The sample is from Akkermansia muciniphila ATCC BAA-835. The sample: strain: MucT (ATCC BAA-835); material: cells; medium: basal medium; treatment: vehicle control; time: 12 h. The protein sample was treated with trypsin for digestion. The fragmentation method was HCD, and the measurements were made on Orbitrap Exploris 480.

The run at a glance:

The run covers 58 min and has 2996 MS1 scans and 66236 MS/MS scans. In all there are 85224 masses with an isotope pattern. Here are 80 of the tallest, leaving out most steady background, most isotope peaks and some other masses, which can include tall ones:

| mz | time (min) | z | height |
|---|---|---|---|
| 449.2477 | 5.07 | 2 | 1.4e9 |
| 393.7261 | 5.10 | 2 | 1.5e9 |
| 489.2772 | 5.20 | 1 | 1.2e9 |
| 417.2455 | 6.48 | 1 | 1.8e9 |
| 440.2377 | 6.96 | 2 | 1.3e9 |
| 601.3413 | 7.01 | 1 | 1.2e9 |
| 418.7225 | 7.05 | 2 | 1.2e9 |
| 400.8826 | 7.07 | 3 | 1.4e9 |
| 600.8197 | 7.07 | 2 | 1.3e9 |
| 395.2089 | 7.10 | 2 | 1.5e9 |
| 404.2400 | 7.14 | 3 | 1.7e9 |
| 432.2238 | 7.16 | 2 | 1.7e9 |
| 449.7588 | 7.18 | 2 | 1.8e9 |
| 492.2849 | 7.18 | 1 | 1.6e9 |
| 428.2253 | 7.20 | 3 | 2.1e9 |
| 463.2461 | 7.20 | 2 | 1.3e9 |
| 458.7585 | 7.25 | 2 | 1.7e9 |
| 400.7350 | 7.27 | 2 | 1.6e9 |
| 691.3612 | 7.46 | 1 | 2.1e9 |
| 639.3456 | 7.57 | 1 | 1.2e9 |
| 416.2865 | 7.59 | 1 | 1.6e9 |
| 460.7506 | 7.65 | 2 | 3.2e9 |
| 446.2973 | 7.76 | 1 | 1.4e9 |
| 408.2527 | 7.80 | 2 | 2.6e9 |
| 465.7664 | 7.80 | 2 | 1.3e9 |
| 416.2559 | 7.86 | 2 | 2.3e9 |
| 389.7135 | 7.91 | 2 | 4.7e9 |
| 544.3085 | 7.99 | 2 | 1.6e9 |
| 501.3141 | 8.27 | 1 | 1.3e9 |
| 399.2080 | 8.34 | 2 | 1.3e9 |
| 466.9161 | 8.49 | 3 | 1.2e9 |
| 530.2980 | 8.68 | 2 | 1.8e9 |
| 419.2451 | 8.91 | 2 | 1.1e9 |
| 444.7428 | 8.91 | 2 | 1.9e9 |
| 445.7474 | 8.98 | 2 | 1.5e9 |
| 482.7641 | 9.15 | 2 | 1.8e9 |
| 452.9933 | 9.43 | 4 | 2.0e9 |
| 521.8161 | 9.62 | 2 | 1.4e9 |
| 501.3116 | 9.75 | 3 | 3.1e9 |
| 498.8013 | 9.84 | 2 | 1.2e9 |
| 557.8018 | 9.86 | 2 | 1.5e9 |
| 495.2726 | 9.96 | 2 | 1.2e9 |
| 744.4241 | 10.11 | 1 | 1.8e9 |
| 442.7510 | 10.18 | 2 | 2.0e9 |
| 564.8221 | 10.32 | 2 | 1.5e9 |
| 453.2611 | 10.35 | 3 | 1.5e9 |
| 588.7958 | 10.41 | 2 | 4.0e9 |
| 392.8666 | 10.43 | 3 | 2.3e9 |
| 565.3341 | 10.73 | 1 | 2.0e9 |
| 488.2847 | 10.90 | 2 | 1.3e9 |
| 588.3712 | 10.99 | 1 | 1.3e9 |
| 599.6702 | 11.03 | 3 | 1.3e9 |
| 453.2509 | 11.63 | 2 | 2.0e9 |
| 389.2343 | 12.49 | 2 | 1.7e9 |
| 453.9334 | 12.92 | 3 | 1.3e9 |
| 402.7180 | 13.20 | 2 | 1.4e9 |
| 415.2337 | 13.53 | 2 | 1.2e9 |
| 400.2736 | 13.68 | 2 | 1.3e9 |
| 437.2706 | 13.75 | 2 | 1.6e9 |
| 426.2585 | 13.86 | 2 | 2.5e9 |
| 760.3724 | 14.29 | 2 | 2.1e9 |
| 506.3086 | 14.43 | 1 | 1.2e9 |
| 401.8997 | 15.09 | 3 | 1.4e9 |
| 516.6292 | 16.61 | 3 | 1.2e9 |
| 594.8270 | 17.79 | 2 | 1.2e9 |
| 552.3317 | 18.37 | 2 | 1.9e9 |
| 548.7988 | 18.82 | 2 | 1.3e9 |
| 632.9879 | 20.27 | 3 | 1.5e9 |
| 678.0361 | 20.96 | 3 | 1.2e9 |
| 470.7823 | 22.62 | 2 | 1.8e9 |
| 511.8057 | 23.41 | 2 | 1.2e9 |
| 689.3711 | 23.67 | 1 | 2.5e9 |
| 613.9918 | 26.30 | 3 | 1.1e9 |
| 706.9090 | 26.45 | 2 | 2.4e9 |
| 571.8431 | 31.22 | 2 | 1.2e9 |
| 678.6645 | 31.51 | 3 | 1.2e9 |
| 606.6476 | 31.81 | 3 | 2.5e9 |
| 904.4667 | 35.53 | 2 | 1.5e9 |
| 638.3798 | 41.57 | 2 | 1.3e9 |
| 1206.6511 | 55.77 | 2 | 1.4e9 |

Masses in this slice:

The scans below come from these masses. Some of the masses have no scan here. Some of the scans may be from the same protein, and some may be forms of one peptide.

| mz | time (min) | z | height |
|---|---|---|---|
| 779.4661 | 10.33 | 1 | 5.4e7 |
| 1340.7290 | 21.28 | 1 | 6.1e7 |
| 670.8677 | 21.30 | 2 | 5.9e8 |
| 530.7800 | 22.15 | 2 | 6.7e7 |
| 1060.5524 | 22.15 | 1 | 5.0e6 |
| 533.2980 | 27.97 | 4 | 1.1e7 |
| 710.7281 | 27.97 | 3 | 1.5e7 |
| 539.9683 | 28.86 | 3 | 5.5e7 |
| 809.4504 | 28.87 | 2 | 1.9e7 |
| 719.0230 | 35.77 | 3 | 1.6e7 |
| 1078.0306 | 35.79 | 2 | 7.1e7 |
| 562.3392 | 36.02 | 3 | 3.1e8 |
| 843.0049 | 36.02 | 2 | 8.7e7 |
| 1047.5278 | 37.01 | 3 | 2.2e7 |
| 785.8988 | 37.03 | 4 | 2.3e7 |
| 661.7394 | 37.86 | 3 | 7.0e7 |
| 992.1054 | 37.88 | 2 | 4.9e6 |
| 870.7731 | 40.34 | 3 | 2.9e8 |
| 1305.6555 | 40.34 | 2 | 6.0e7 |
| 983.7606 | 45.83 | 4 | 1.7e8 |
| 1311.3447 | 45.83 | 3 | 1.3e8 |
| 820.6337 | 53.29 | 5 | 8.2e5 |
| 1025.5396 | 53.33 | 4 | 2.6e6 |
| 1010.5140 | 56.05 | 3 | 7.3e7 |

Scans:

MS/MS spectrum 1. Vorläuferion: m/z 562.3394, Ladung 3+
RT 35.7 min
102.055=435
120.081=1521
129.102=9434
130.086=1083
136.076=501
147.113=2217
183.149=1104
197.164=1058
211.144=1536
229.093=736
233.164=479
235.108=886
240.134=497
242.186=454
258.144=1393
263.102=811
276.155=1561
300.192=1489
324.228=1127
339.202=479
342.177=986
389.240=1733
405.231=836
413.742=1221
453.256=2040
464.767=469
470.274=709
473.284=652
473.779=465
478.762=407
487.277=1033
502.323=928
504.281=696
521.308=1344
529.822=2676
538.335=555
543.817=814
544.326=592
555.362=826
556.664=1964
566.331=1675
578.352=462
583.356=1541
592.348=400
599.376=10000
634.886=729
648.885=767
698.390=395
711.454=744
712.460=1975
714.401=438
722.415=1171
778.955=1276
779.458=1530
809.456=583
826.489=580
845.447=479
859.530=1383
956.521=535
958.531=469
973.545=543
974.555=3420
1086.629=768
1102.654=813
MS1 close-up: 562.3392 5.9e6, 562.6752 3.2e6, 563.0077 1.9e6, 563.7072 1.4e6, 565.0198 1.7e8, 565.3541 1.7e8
Suggested sequence: KINNLKDFLPLLEK - firm, 99%
Explained peaks: 147.113 y1 | 276.155 y2 | 389.240 y3 | 502.323 y4 | 599.376 y5 | 300.192 y5(2+) | 712.460 y6 | 859.530 y7 | 974.555 y8 | 1102.654 y9 | 722.415 y12(2+) | 778.955 y13(2+) | 242.186 b2 | 470.274 b4 | 583.356 b5 | 711.454 b6 | 413.742 b7(2+) | 973.545 b8 | 487.277 b8(2+) | 1086.629 b9 | 543.817 b9(2+) | 592.348 b10(2+) | 648.885 b11(2+) | 129.102 y1-H2O | 130.086 y1-NH3 | 258.144 y2-H2O | 339.202 b3-NH3 | 566.331 b5-NH3 | 809.456 b7-NH3 | 405.231 b7-NH3(2+) | 956.521 b8-NH3 | 478.762 b8-NH3(2+) | 555.362 a5 | 556.664 p-NH3(3+) | 183.149 int LP-CO | 211.144 int LP | 229.093 int NN | 235.108 int DF-CO | 263.102 int DF | 324.228 int LPL | 342.177 int INN | 504.281 int LKDF | 102.055 imm(E) | 120.081 imm(F) | 779.458 y13(2+) isotope

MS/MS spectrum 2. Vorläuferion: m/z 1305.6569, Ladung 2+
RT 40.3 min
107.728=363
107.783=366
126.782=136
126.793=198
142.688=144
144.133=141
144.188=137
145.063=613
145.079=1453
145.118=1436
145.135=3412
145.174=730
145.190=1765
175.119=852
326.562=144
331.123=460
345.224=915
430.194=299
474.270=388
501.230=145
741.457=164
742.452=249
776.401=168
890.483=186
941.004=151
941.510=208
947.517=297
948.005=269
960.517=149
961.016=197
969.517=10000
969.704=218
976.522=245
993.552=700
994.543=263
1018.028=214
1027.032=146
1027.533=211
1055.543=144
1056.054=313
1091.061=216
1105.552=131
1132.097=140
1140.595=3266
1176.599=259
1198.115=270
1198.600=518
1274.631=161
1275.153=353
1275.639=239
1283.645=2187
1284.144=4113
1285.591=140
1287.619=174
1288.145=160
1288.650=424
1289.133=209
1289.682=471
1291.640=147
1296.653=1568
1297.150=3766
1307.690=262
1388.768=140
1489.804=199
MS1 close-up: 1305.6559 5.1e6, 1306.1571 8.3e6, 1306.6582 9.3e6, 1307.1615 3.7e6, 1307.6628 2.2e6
Suggested sequence: TNDVAGDGTTTATVLAESIYREGLR - firm, 99%
Explained peaks: 175.119 y1 | 345.224 y3 | 474.270 y4 | 993.552 y8 | 890.483 y16(2+) | 941.004 y17(2+) | 969.517 y18(2+) | 1027.032 y19(2+) | 1055.543 y20(2+) | 1091.061 y21(2+) | 1140.595 y22(2+) | 1198.115 y23(2+) | 331.123 b3 | 430.194 b4 | 501.230 b5 | 776.401 y6-NH3 | 976.522 y8-NH3 | 1176.599 y10-NH3 | 1289.682 y11-NH3 | 1489.804 y13-NH3 | 960.517 y18-H2O(2+) | 1018.028 y19-H2O(2+) | 1296.653 p-H2O(2+) | 1297.150 p-NH3(2+) | 941.510 y17(2+) isotope | 961.016 y18-H2O(2+) isotope | 1027.533 y19(2+) isotope

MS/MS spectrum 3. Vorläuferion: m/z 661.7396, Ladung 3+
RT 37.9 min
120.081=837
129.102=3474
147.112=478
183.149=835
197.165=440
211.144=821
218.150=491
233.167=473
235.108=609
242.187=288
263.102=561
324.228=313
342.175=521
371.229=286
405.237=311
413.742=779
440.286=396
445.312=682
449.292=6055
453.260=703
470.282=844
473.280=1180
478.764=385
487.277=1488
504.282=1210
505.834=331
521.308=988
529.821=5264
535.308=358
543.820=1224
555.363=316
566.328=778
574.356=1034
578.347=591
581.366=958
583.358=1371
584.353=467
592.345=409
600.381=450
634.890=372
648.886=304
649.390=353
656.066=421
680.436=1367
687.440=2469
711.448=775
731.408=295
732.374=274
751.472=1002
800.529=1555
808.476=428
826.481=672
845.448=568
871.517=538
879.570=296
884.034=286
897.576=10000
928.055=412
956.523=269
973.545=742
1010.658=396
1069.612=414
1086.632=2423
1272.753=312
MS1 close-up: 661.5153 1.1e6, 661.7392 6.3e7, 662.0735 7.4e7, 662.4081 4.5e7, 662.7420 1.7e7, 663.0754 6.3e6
Relative to scan 1, the neutral mass is about 298.20 Da heavier. Shared peaks include that scan's b7(2+), b8, b8(2+), b9, b9(2+), b10(2+), b11(2+) and y1. Moved by the same mass, divided by the ion's charge: that scan's y2 to 574.356 (y5 here), y3 to 687.440 (y6 here), y4 to 800.529 (y7 here), y5 to 897.576 (y8 here), y5(2+) to 449.292 (y8(2+) here).
Suggested sequence: KINNLKDFLPLLEKVAK - firm, 99%
Explained peaks: 147.112 y1 | 218.150 y2 | 445.312 y4 | 574.356 y5 | 687.440 y6 | 800.529 y7 | 897.576 y8 | 449.292 y8(2+) | 1010.658 y9 | 505.834 y9(2+) | 1272.753 y11 | 871.517 y15(2+) | 928.055 y16(2+) | 242.187 b2 | 583.358 b5 | 711.448 b6 | 826.481 b7 | 413.742 b7(2+) | 973.545 b8 | 487.277 b8(2+) | 1086.632 b9 | 543.820 b9(2+) | 592.345 b10(2+) | 648.886 b11(2+) | 129.102 y1-H2O | 879.570 y8-H2O | 440.286 y8-H2O(2+) | 566.328 b5-NH3 | 808.476 b7-H2O | 956.523 b8-NH3 | 478.764 b8-NH3(2+) | 1069.612 b9-NH3 | 535.308 b9-NH3(2+) | 555.363 a5 | 656.066 p-NH3(3+) | 183.149 int LP-CO | 211.144 int LP | 235.108 int DF-CO | 263.102 int DF | 324.228 int LPL | 342.175 int INN | 371.229 int LEK | 504.282 int LKDF | 581.366 int PLLEK | 680.436 int PLLEKV | 120.081 imm(F) | 649.390 b11(2+) isotope

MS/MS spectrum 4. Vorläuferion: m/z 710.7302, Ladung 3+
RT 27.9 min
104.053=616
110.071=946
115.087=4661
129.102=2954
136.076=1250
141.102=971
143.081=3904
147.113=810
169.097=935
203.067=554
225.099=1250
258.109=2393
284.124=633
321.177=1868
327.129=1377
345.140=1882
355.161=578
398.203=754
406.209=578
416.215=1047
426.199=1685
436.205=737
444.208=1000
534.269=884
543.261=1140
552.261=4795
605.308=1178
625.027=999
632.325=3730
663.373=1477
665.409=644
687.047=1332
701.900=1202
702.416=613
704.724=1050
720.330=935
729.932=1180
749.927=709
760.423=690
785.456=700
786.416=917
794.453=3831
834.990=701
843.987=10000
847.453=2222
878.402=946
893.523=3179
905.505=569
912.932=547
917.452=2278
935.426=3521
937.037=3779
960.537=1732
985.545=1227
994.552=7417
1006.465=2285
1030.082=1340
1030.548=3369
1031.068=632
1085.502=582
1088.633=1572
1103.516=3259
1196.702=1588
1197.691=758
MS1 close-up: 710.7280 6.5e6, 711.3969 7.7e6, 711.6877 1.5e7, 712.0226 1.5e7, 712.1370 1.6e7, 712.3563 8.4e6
Suggested sequence: AADSVVEELKKISKPVDSSK - firm, 99%
Explained peaks: 147.113 y1 | 321.177 y3 | 436.205 y4 | 632.325 y6 | 760.423 y7 | 847.453 y8 | 960.537 y9 | 1088.633 y10 | 665.409 y12(2+) | 729.932 y13(2+) | 794.453 y14(2+) | 843.987 y15(2+) | 893.523 y16(2+) | 937.037 y17(2+) | 625.027 y17(3+) | 994.552 y18(2+) | 663.373 y18(3+) | 687.047 y19(3+) | 143.081 b2 | 258.109 b3 | 345.140 b4 | 444.208 b5 | 749.927 b14(2+) | 905.505 b17(2+) | 129.102 y1-H2O | 785.456 y14-H2O(2+) | 834.990 y15-H2O(2+) | 985.545 y18-H2O(2+) | 327.129 b4-H2O | 426.199 b5-H2O | 115.087 a2 | 416.215 a5 | 704.724 p-H2O(3+) | 203.067 int DS
Probably mixed in: IKWQTEMLPAGGTDAGAMQK [z=3] - 534.269 y5 | 605.308 y6 | 786.416 b6 | 878.402 y9 | 917.452 b7 | 935.426 y10 | 1006.465 y11 | 1103.516 y12

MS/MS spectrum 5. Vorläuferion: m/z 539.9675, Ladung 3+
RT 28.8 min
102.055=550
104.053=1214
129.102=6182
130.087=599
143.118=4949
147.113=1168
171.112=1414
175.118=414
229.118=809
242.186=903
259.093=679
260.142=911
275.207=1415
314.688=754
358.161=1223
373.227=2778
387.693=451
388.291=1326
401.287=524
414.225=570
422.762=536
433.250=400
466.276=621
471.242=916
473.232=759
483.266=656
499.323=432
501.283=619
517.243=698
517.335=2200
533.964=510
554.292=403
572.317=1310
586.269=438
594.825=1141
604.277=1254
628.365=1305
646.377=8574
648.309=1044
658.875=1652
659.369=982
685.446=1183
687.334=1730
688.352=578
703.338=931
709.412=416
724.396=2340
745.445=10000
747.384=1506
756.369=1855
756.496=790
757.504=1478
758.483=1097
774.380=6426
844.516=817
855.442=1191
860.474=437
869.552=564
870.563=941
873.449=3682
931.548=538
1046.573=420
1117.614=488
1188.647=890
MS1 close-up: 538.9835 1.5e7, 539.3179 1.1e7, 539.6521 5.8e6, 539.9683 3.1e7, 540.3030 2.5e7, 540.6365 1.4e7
Suggested sequence: GIMKAADSVVEELKK - firm, 99%
Explained peaks: 147.113 y1 | 275.207 y2 | 388.291 y3 | 517.335 y4 | 646.377 y5 | 745.445 y6 | 373.227 y6(2+) | 844.516 y7 | 422.762 y7(2+) | 931.548 y8 | 466.276 y8(2+) | 1046.573 y9 | 1117.614 y10 | 1188.647 y11 | 594.825 y11(2+) | 658.875 y12(2+) | 724.396 y13(2+) | 483.266 y13(3+) | 171.112 b2 | 501.283 b5 | 572.317 b6 | 774.380 b8 | 387.693 b8(2+) | 873.449 b9 | 129.102 y1-H2O | 130.087 y1-NH3 | 499.323 y4-H2O | 628.365 y5-H2O | 314.688 y5-H2O(2+) | 756.369 b8-H2O | 855.442 b9-H2O | 143.118 a2 | 533.964 p-H2O(3+) | 229.118 int VE | 242.186 int LK | 259.093 int EE | 260.142 int MK | 358.161 int VEE | 471.242 int VEEL | 102.055 imm(E) | 104.053 imm(M)

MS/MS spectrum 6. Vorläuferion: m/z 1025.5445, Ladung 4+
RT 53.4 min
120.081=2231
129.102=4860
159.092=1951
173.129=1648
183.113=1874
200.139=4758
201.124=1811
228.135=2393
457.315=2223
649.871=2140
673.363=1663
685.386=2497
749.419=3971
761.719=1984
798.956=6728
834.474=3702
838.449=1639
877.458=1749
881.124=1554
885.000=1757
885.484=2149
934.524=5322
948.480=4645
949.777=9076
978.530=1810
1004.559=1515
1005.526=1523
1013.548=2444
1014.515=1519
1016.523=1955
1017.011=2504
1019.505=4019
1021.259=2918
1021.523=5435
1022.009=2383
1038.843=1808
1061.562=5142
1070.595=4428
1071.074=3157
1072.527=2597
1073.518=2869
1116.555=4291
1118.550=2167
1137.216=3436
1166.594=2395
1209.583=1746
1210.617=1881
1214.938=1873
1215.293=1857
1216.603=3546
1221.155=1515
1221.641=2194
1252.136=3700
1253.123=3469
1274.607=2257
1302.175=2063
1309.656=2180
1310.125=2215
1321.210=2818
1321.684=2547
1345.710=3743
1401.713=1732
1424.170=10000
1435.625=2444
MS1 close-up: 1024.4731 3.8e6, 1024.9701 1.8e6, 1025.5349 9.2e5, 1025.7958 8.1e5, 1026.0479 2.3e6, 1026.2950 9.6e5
Suggested sequence: KISKPVDSSKEVAQVATVSANWDAEIGNIIAEAMDKVGK - good, 90%
Explained peaks: 877.458 y8 | 948.480 y9 | 1061.562 y10 | 1345.710 y13 | 673.363 y13(2+) | 1116.555 y21(2+) | 1216.603 y23(2+) | 1252.136 y24(2+) | 1214.938 y35(3+) | 457.315 b4 | 649.871 b12(2+) | 685.386 b13(2+) | 749.419 b14(2+) | 798.956 b15(2+) | 834.474 b16(2+) | 885.000 b17(2+) | 934.524 b18(2+) | 1013.548 b20(2+) | 1070.595 b21(2+) | 1221.155 b23(2+) | 881.124 b25(3+) | 129.102 y1-H2O | 1004.559 b20-H2O(2+) | 159.092 imm(W)

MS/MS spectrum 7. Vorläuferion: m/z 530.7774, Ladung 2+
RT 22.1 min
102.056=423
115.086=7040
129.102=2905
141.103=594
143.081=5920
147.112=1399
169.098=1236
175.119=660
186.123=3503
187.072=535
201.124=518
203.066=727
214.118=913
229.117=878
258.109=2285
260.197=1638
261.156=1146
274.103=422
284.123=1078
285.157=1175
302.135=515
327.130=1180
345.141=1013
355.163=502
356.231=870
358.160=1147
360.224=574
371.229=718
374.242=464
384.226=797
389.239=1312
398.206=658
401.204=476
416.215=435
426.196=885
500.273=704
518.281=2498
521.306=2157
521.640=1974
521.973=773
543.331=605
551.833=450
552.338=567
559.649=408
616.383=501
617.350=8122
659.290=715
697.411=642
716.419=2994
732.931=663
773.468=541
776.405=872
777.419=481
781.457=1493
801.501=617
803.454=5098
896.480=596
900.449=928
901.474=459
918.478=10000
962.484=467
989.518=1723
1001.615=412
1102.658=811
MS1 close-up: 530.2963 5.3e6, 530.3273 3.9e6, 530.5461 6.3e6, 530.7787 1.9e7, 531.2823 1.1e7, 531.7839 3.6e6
Compared with scan 4, the neutral mass is about 1069.63 Da lighter. Recurring here: scan 4's b2, b3, b4 and y1.
Suggested sequence: AADSVVEELK - good, 90%
Explained peaks: 147.112 y1 | 260.197 y2 | 389.239 y3 | 518.281 y4 | 617.350 y5 | 716.419 y6 | 803.454 y7 | 918.478 y8 | 989.518 y9 | 143.081 b2 | 258.109 b3 | 345.141 b4 | 129.102 y1-H2O | 371.229 y3-H2O | 500.273 y4-H2O | 327.130 b4-H2O | 426.196 b5-H2O | 115.086 a2 | 187.072 int AD | 201.124 int VE-CO | 203.066 int DS | 229.117 int VE | 274.103 int ADS | 284.123 int DSV-H2O | 302.135 int DSV | 358.160 int VEE | 401.204 int DSVV | 102.056 imm(E)

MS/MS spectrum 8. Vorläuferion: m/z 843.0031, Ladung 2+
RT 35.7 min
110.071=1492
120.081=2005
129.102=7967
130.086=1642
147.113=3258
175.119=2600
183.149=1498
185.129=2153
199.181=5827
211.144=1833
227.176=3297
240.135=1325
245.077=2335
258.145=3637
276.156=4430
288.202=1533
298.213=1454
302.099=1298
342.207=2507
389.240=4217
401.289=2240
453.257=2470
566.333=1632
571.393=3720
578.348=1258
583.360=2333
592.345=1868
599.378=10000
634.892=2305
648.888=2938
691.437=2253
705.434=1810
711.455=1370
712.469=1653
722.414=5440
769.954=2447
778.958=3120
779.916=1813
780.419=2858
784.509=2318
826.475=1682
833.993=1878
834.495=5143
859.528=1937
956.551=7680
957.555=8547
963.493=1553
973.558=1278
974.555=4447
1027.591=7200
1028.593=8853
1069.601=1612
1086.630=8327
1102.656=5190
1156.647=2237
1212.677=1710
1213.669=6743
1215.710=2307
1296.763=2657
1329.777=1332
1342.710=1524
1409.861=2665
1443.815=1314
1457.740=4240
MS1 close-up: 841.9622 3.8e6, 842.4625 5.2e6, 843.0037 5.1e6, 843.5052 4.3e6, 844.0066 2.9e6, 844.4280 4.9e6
Same neutral mass as scan 1, in a different charge state and at about the same time. Recurring here: that scan's y3, y5, y6, y7, y8, y9, y12(2+) and y13(2+).
Suggested sequence: KINNLKDFLPLLEK - firm, 99%
Explained peaks: 147.113 y1 | 276.156 y2 | 389.240 y3 | 599.378 y5 | 712.469 y6 | 859.528 y7 | 974.555 y8 | 1102.656 y9 | 1329.777 y11 | 1443.815 y12 | 722.414 y12(2+) | 778.958 y13(2+) | 583.360 b5 | 711.455 b6 | 826.475 b7 | 973.558 b8 | 1086.630 b9 | 592.345 b10(2+) | 1296.763 b11 | 648.888 b11(2+) | 1409.861 b12 | 705.434 b12(2+) | 769.954 b13(2+) | 129.102 y1-H2O | 130.086 y1-NH3 | 258.145 y2-H2O | 956.551 y8-H2O | 566.333 b5-NH3 | 1069.601 b9-NH3 | 833.993 p-H2O(2+) | 834.495 p-NH3(2+) | 183.149 int LP-CO | 211.144 int LP | 120.081 imm(F) | 957.555 y8-H2O isotope
Probably mixed in: LLDEGQAGDNVGLLLR [z=2] - 175.119 y1 | 227.176 b2 | 288.202 y2 | 401.289 y3 | 571.393 y5 | 784.509 y7 | 1027.591 y10 | 1212.677 y12

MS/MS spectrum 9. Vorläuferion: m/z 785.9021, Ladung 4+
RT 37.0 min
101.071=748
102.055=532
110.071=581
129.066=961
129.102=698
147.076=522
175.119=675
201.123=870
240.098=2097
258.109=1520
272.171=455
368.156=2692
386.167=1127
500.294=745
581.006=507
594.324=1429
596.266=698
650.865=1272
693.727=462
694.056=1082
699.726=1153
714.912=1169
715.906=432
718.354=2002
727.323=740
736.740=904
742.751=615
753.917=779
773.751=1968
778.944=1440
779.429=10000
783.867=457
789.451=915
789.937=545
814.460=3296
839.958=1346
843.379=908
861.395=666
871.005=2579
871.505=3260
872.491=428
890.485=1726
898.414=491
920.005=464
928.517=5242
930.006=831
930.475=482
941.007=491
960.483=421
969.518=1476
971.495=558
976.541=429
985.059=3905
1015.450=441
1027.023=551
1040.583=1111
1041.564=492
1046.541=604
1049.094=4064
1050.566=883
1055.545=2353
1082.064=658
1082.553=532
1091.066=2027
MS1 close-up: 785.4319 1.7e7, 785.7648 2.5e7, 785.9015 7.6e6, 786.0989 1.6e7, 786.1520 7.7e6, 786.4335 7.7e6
Relative to scan 2, the neutral mass is about 530.28 Da heavier. The peaks in common include scan 2's y1, y16(2+), y17(2+), y18(2+), y19(2+), y20(2+) and y21(2+). Moved by the same mass: that scan's b3 to 861.395 (b8 here).
Suggested sequence: EVSSKTNDVAGDGTTTATVLAESIYREGLR - good, 90%
Explained peaks: 175.119 y1 | 753.917 y13(2+) | 839.958 y15(2+) | 890.485 y16(2+) | 941.007 y17(2+) | 969.518 y18(2+) | 1027.023 y19(2+) | 1055.545 y20(2+) | 1091.066 y21(2+) | 971.495 y28(3+) | 861.395 b8 | 1046.541 y20-H2O(2+) | 1082.064 y21-H2O(2+) | 1082.553 y21-NH3(2+) | 843.379 b8-H2O | 102.055 a1 | 201.123 a2

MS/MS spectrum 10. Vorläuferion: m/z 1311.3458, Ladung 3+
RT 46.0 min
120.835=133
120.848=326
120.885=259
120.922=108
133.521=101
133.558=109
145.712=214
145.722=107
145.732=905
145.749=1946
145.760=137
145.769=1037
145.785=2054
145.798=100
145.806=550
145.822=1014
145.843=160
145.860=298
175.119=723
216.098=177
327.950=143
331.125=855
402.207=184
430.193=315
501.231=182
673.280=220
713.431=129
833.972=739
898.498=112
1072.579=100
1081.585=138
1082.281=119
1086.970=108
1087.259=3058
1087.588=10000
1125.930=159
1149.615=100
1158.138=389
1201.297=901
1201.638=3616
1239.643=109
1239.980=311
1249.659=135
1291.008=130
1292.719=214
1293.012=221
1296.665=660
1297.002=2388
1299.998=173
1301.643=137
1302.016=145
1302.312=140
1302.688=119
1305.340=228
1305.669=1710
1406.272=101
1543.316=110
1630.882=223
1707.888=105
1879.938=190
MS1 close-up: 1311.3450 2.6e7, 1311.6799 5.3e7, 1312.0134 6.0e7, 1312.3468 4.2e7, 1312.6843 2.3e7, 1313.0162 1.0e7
Relative to scan 2, this peptide measures about 1321.72 Da heavier. Shared peaks include scan 2's b3, b4, b5 and y1.
Suggested sequence: TNDVAGDGTTTATVLAESIYREGLRNVTAGANPISLQR - good, 90%
Explained peaks: 175.119 y1 | 713.431 y6 | 833.972 y16(2+) | 1158.138 y21(2+) | 1201.297 y35(3+) | 1239.643 y36(3+) | 216.098 b2 | 331.125 b3 | 430.193 b4 | 501.231 b5 | 673.280 b7 | 1149.615 y21-NH3(2+) | 1249.659 y23-NH3(2+) | 1406.272 y26-NH3(2+) | 1707.888 y33-NH3(2+) | 1305.340 p-H2O(3+) | 1305.669 p-NH3(3+) | 1201.638 y35(3+) isotope | 1239.980 y36(3+) isotope

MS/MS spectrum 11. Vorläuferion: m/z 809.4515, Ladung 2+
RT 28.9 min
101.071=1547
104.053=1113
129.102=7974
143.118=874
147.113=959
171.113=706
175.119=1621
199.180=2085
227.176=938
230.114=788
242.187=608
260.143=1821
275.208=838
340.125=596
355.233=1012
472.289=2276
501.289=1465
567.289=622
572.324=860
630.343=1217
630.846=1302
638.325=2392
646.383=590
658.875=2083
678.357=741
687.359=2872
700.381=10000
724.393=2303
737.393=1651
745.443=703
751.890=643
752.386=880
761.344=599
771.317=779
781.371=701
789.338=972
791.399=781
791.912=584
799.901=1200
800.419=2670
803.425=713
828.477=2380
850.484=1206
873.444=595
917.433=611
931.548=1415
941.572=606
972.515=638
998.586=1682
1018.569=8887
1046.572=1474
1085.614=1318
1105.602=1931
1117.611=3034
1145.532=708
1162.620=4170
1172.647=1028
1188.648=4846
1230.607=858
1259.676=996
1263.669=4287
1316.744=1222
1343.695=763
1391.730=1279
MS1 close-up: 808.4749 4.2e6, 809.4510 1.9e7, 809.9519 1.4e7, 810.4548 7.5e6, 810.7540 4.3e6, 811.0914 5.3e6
Same neutral mass as scan 5, at another charge and at about the same time. Shared peaks include that scan's y5, y6, y8, y9, y10, y11, y12(2+) and y13(2+).
Suggested sequence: GIMKAADSVVEELKK - firm, 99%
Explained peaks: 147.113 y1 | 275.208 y2 | 646.383 y5 | 745.443 y6 | 931.548 y8 | 1046.572 y9 | 1117.611 y10 | 1188.648 y11 | 1316.744 y12 | 658.875 y12(2+) | 724.393 y13(2+) | 171.113 b2 | 501.289 b5 | 572.324 b6 | 687.359 b7 | 873.444 b9 | 972.515 b10 | 1230.607 b12 | 1343.695 b13 | 129.102 y1-H2O | 143.118 a2 | 104.053 imm(M)

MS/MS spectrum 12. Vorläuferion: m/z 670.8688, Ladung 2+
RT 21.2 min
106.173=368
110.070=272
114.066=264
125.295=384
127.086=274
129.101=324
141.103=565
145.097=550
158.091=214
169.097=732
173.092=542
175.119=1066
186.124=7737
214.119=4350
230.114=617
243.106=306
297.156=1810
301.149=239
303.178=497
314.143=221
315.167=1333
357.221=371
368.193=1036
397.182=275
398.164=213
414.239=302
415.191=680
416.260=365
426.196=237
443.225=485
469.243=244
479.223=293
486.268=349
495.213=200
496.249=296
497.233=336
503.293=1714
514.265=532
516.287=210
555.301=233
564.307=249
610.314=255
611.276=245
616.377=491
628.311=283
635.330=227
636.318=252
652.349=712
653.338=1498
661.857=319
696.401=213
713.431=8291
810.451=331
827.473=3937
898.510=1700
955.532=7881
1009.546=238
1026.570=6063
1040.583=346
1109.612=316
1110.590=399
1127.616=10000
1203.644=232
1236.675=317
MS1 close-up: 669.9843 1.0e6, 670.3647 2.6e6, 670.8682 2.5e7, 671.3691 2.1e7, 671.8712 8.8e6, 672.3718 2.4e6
Suggested sequence: NVTAGANPISLQR - firm, 99%
Explained peaks: 175.119 y1 | 303.178 y2 | 416.260 y3 | 503.293 y4 | 616.377 y5 | 713.431 y6 | 357.221 y6(2+) | 827.473 y7 | 414.239 y7(2+) | 898.510 y8 | 955.532 y9 | 1026.570 y10 | 1127.616 y11 | 564.307 y11(2+) | 214.119 b2 | 315.167 b3 | 443.225 b5 | 514.265 b6 | 158.091 y1-NH3 | 486.268 y4-NH3 | 696.401 y6-NH3 | 810.451 y7-NH3 | 1009.546 y10-NH3 | 1109.612 y11-H2O | 1110.590 y11-NH3 | 555.301 y11-H2O(2+) | 297.156 b3-H2O | 368.193 b4-H2O | 426.196 b5-NH3 | 496.249 b6-H2O | 497.233 b6-NH3 | 611.276 b7-NH3 | 186.124 a2 | 661.857 p-H2O(2+) | 145.097 int TA-CO | 173.092 int TA | 230.114 int TAG | 243.106 int GAN | 301.149 int TAGA | 314.143 int AGAN

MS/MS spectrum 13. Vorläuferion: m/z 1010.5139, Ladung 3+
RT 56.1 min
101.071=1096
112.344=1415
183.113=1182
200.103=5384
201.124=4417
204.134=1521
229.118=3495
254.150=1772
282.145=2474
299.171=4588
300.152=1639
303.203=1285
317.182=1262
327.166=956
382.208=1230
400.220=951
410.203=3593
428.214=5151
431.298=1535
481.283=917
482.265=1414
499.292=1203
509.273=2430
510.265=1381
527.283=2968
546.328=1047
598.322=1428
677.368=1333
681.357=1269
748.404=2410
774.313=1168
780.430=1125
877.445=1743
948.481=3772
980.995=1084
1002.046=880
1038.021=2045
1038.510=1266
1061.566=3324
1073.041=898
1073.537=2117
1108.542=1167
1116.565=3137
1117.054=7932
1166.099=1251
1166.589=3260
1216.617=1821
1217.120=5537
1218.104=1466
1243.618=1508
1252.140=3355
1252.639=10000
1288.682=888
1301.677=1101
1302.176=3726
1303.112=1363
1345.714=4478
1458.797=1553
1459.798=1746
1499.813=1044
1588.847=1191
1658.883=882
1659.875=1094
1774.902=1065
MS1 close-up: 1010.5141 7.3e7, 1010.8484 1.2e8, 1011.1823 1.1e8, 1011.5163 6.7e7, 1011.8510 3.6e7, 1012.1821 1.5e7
Compared with scan 6, the neutral mass is about 1069.63 Da lighter. Recurring here: scan 6's y8, y9, y10, y13, y21(2+), y23(2+) and y24(2+).
Suggested sequence: EVAQVATVSANWDAEIGNIIAEAMDKVGK - firm, 99%
Explained peaks: 204.134 y2 | 303.203 y3 | 431.298 y4 | 546.328 y5 | 677.368 y6 | 748.404 y7 | 877.445 y8 | 948.481 y9 | 1061.566 y10 | 1288.682 y12 | 1345.714 y13 | 1458.797 y14 | 1658.883 y16 | 1073.041 y20(2+) | 1116.565 y21(2+) | 1166.099 y22(2+) | 1216.617 y23(2+) | 1252.140 y24(2+) | 1301.677 y25(2+) | 229.118 b2 | 300.152 b3 | 428.214 b4 | 527.283 b5 | 598.322 b6 | 1243.618 y24-NH3(2+) | 282.145 b3-H2O | 410.203 b4-H2O | 509.273 b5-H2O | 681.357 b7-H2O | 780.430 b8-H2O | 201.124 a2 | 400.220 a4 | 200.103 int AQ | 299.171 int VAQ | 101.071 imm(Q) | 1073.537 y20(2+) isotope | 1459.798 y14 isotope | 1659.875 y16 isotope

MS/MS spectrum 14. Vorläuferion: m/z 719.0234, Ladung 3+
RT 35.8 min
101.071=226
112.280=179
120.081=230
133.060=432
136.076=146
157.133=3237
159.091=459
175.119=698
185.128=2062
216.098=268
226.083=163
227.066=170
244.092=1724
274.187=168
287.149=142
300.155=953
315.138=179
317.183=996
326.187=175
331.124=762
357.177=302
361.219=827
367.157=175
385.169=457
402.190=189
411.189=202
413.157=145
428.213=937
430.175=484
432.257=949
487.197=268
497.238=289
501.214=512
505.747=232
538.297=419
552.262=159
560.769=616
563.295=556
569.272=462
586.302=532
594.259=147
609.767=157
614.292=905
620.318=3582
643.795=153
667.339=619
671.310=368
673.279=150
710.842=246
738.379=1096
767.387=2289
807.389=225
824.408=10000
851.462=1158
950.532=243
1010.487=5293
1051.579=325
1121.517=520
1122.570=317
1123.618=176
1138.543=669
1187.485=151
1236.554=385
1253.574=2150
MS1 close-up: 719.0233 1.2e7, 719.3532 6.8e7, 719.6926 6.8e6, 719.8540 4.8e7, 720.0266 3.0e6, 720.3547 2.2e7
Relative to scan 2, this peptide measures about 455.25 Da lighter. The peaks in common include that scan's b3 and y1. Moved by the same mass: scan 2's y8 to 538.297 (y4 here).
Suggested sequence: TNDVAGDGTTTATVLAESIYR - good, 90%
Explained peaks: 175.119 y1 | 538.297 y4 | 667.339 y5 | 738.379 y6 | 851.462 y7 | 950.532 y8 | 1051.579 y9 | 216.098 b2 | 331.124 b3 | 673.279 b7 | 136.076 imm(Y)

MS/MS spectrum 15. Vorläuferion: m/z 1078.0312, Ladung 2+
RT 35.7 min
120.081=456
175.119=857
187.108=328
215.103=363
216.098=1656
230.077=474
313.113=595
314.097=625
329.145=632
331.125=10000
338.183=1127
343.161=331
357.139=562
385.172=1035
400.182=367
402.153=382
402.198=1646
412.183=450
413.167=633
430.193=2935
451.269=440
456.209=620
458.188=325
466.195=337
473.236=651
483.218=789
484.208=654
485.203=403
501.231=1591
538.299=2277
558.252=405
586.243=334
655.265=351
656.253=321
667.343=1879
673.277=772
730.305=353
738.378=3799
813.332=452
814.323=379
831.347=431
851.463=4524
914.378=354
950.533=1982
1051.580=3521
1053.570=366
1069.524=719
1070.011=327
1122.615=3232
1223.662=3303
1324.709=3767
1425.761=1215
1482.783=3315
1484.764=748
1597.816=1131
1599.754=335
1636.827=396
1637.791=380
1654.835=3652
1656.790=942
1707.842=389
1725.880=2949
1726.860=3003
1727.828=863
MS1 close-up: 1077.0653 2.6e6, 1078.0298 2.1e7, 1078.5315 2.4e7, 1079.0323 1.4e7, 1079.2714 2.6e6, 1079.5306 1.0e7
The same neutral mass as scan 14, at another charge and at about the same time. Shared peaks include that scan's b7, y1, y4, y5, y6, y7, y8 and y9.
Suggested sequence: TNDVAGDGTTTATVLAESIYR - firm, 99%
Explained peaks: 175.119 y1 | 338.183 y2 | 451.269 y3 | 538.299 y4 | 667.343 y5 | 738.378 y6 | 851.463 y7 | 950.533 y8 | 1051.580 y9 | 1122.615 y10 | 1223.662 y11 | 1324.709 y12 | 1425.761 y13 | 1482.783 y14 | 1597.816 y15 | 1654.835 y16 | 1725.880 y17 | 216.098 b2 | 331.125 b3 | 430.193 b4 | 501.231 b5 | 558.252 b6 | 673.277 b7 | 730.305 b8 | 831.347 b9 | 1636.827 y16-H2O | 1637.791 y16-NH3 | 1707.842 y17-H2O | 313.113 b3-H2O | 314.097 b3-NH3 | 412.183 b4-H2O | 413.167 b4-NH3 | 483.218 b5-H2O | 484.208 b5-NH3 | 655.265 b7-H2O | 656.253 b7-NH3 | 813.332 b9-H2O | 814.323 b9-NH3 | 914.378 b10-H2O | 1599.754 b17-H2O | 402.198 a4 | 473.236 a5 | 1069.524 p-NH3(2+) | 187.108 int DV-CO | 215.103 int DV | 230.077 int ND | 329.145 int NDV | 343.161 int DVAG | 400.182 int NDVA

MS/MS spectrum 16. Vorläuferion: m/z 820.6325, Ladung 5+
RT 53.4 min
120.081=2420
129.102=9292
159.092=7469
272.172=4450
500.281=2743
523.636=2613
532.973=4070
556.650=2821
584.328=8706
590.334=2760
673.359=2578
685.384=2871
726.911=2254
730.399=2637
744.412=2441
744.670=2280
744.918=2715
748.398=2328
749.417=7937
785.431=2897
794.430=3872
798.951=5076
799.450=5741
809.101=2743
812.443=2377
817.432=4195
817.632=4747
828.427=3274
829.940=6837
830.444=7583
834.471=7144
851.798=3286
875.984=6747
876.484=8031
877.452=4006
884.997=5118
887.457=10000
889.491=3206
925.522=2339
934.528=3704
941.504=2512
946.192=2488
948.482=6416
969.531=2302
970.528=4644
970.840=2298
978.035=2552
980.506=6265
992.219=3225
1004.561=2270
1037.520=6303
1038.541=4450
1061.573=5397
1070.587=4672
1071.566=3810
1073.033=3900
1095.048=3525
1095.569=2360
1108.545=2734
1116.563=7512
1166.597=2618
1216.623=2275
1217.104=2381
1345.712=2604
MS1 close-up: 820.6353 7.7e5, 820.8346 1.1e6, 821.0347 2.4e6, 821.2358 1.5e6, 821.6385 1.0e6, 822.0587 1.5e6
The same neutral mass as scan 6, in a different charge state and at about the same time. The peaks in common include that scan's b21(2+), y8, y9, y10, y13, y13(2+), y21(2+) and y23(2+).
Suggested sequence: KISKPVDSSKEVAQVATVSANWDAEIGNIIAEAMDKVGK - good, 90%
Explained peaks: 748.398 y7 | 877.452 y8 | 948.482 y9 | 1061.573 y10 | 1345.712 y13 | 673.359 y13(2+) | 794.430 y15(2+) | 829.940 y16(2+) | 887.457 y17(2+) | 980.506 y18(2+) | 1037.520 y19(2+) | 1073.033 y20(2+) | 1116.563 y21(2+) | 1216.623 y23(2+) | 685.384 b13(2+) | 749.417 b14(2+) | 798.951 b15(2+) | 532.973 b15(3+) | 834.471 b16(2+) | 556.650 b16(3+) | 884.997 b17(2+) | 590.334 b17(3+) | 934.528 b18(2+) | 978.035 b19(2+) | 1070.587 b21(2+) | 129.102 y1-H2O | 730.399 y7-H2O | 785.431 y15-H2O(2+) | 875.984 b17-H2O(2+) | 876.484 b17-NH3(2+) | 925.522 b18-H2O(2+) | 969.531 b19-NH3(2+) | 1004.561 b20-H2O(2+) | 159.092 imm(W) | 799.450 b15(2+) isotope | 830.444 y16(2+) isotope

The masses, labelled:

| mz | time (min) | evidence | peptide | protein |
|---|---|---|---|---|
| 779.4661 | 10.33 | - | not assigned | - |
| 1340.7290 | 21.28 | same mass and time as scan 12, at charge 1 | NVTAGANPISLQR | groEL |
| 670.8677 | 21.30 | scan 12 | NVTAGANPISLQR | groEL |
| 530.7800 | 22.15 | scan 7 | AADSVVEELK | groEL |
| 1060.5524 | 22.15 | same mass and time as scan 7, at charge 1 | AADSVVEELK | groEL |
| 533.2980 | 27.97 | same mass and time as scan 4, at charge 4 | AADSVVEELKKISKPVDSSK | groEL |
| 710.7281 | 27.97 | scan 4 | AADSVVEELKKISKPVDSSK | groEL |
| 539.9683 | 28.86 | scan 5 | GIMKAADSVVEELKK | groEL |
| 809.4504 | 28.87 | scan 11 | GIMKAADSVVEELKK | groEL |
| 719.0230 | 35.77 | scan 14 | TNDVAGDGTTTATVLAESIYR | groEL |
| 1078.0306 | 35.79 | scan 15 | TNDVAGDGTTTATVLAESIYR | groEL |
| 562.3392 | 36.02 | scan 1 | KINNLKDFLPLLEK | groEL |
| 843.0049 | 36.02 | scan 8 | KINNLKDFLPLLEK | groEL |
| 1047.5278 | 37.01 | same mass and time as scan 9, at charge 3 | EVSSKTNDVAGDGTTTATVLAESIYREGLR | groEL |
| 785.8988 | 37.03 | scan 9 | EVSSKTNDVAGDGTTTATVLAESIYREGLR | groEL |
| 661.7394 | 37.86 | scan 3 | KINNLKDFLPLLEKVAK | groEL |
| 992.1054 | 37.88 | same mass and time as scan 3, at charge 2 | KINNLKDFLPLLEKVAK | groEL |
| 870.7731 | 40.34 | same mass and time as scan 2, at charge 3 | TNDVAGDGTTTATVLAESIYREGLR | groEL |
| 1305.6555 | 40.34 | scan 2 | TNDVAGDGTTTATVLAESIYREGLR | groEL |
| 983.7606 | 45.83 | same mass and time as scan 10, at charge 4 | TNDVAGDGTTTATVLAESIYREGLRNVTAGANPISLQR | groEL |
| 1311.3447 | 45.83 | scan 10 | TNDVAGDGTTTATVLAESIYREGLRNVTAGANPISLQR | groEL |
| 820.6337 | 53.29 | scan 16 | KISKPVDSSKEVAQVATVSANWDAEIGNIIAEAMDKVGK | groEL |
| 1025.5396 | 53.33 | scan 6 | KISKPVDSSKEVAQVATVSANWDAEIGNIIAEAMDKVGK | groEL |
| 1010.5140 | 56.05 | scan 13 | EVAQVATVSANWDAEIGNIIAEAMDKVGK | groEL |

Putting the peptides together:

- Scans 1, 2, 3, 4, 5, 6, 7, 8, 9, 10, 11, 12, 13, 14, 15 and 16: 12 peptides of Chaperonin GroEL (groEL, B2UKV8). These scans cover residues 75-170 and 225-241 of its 550 residues.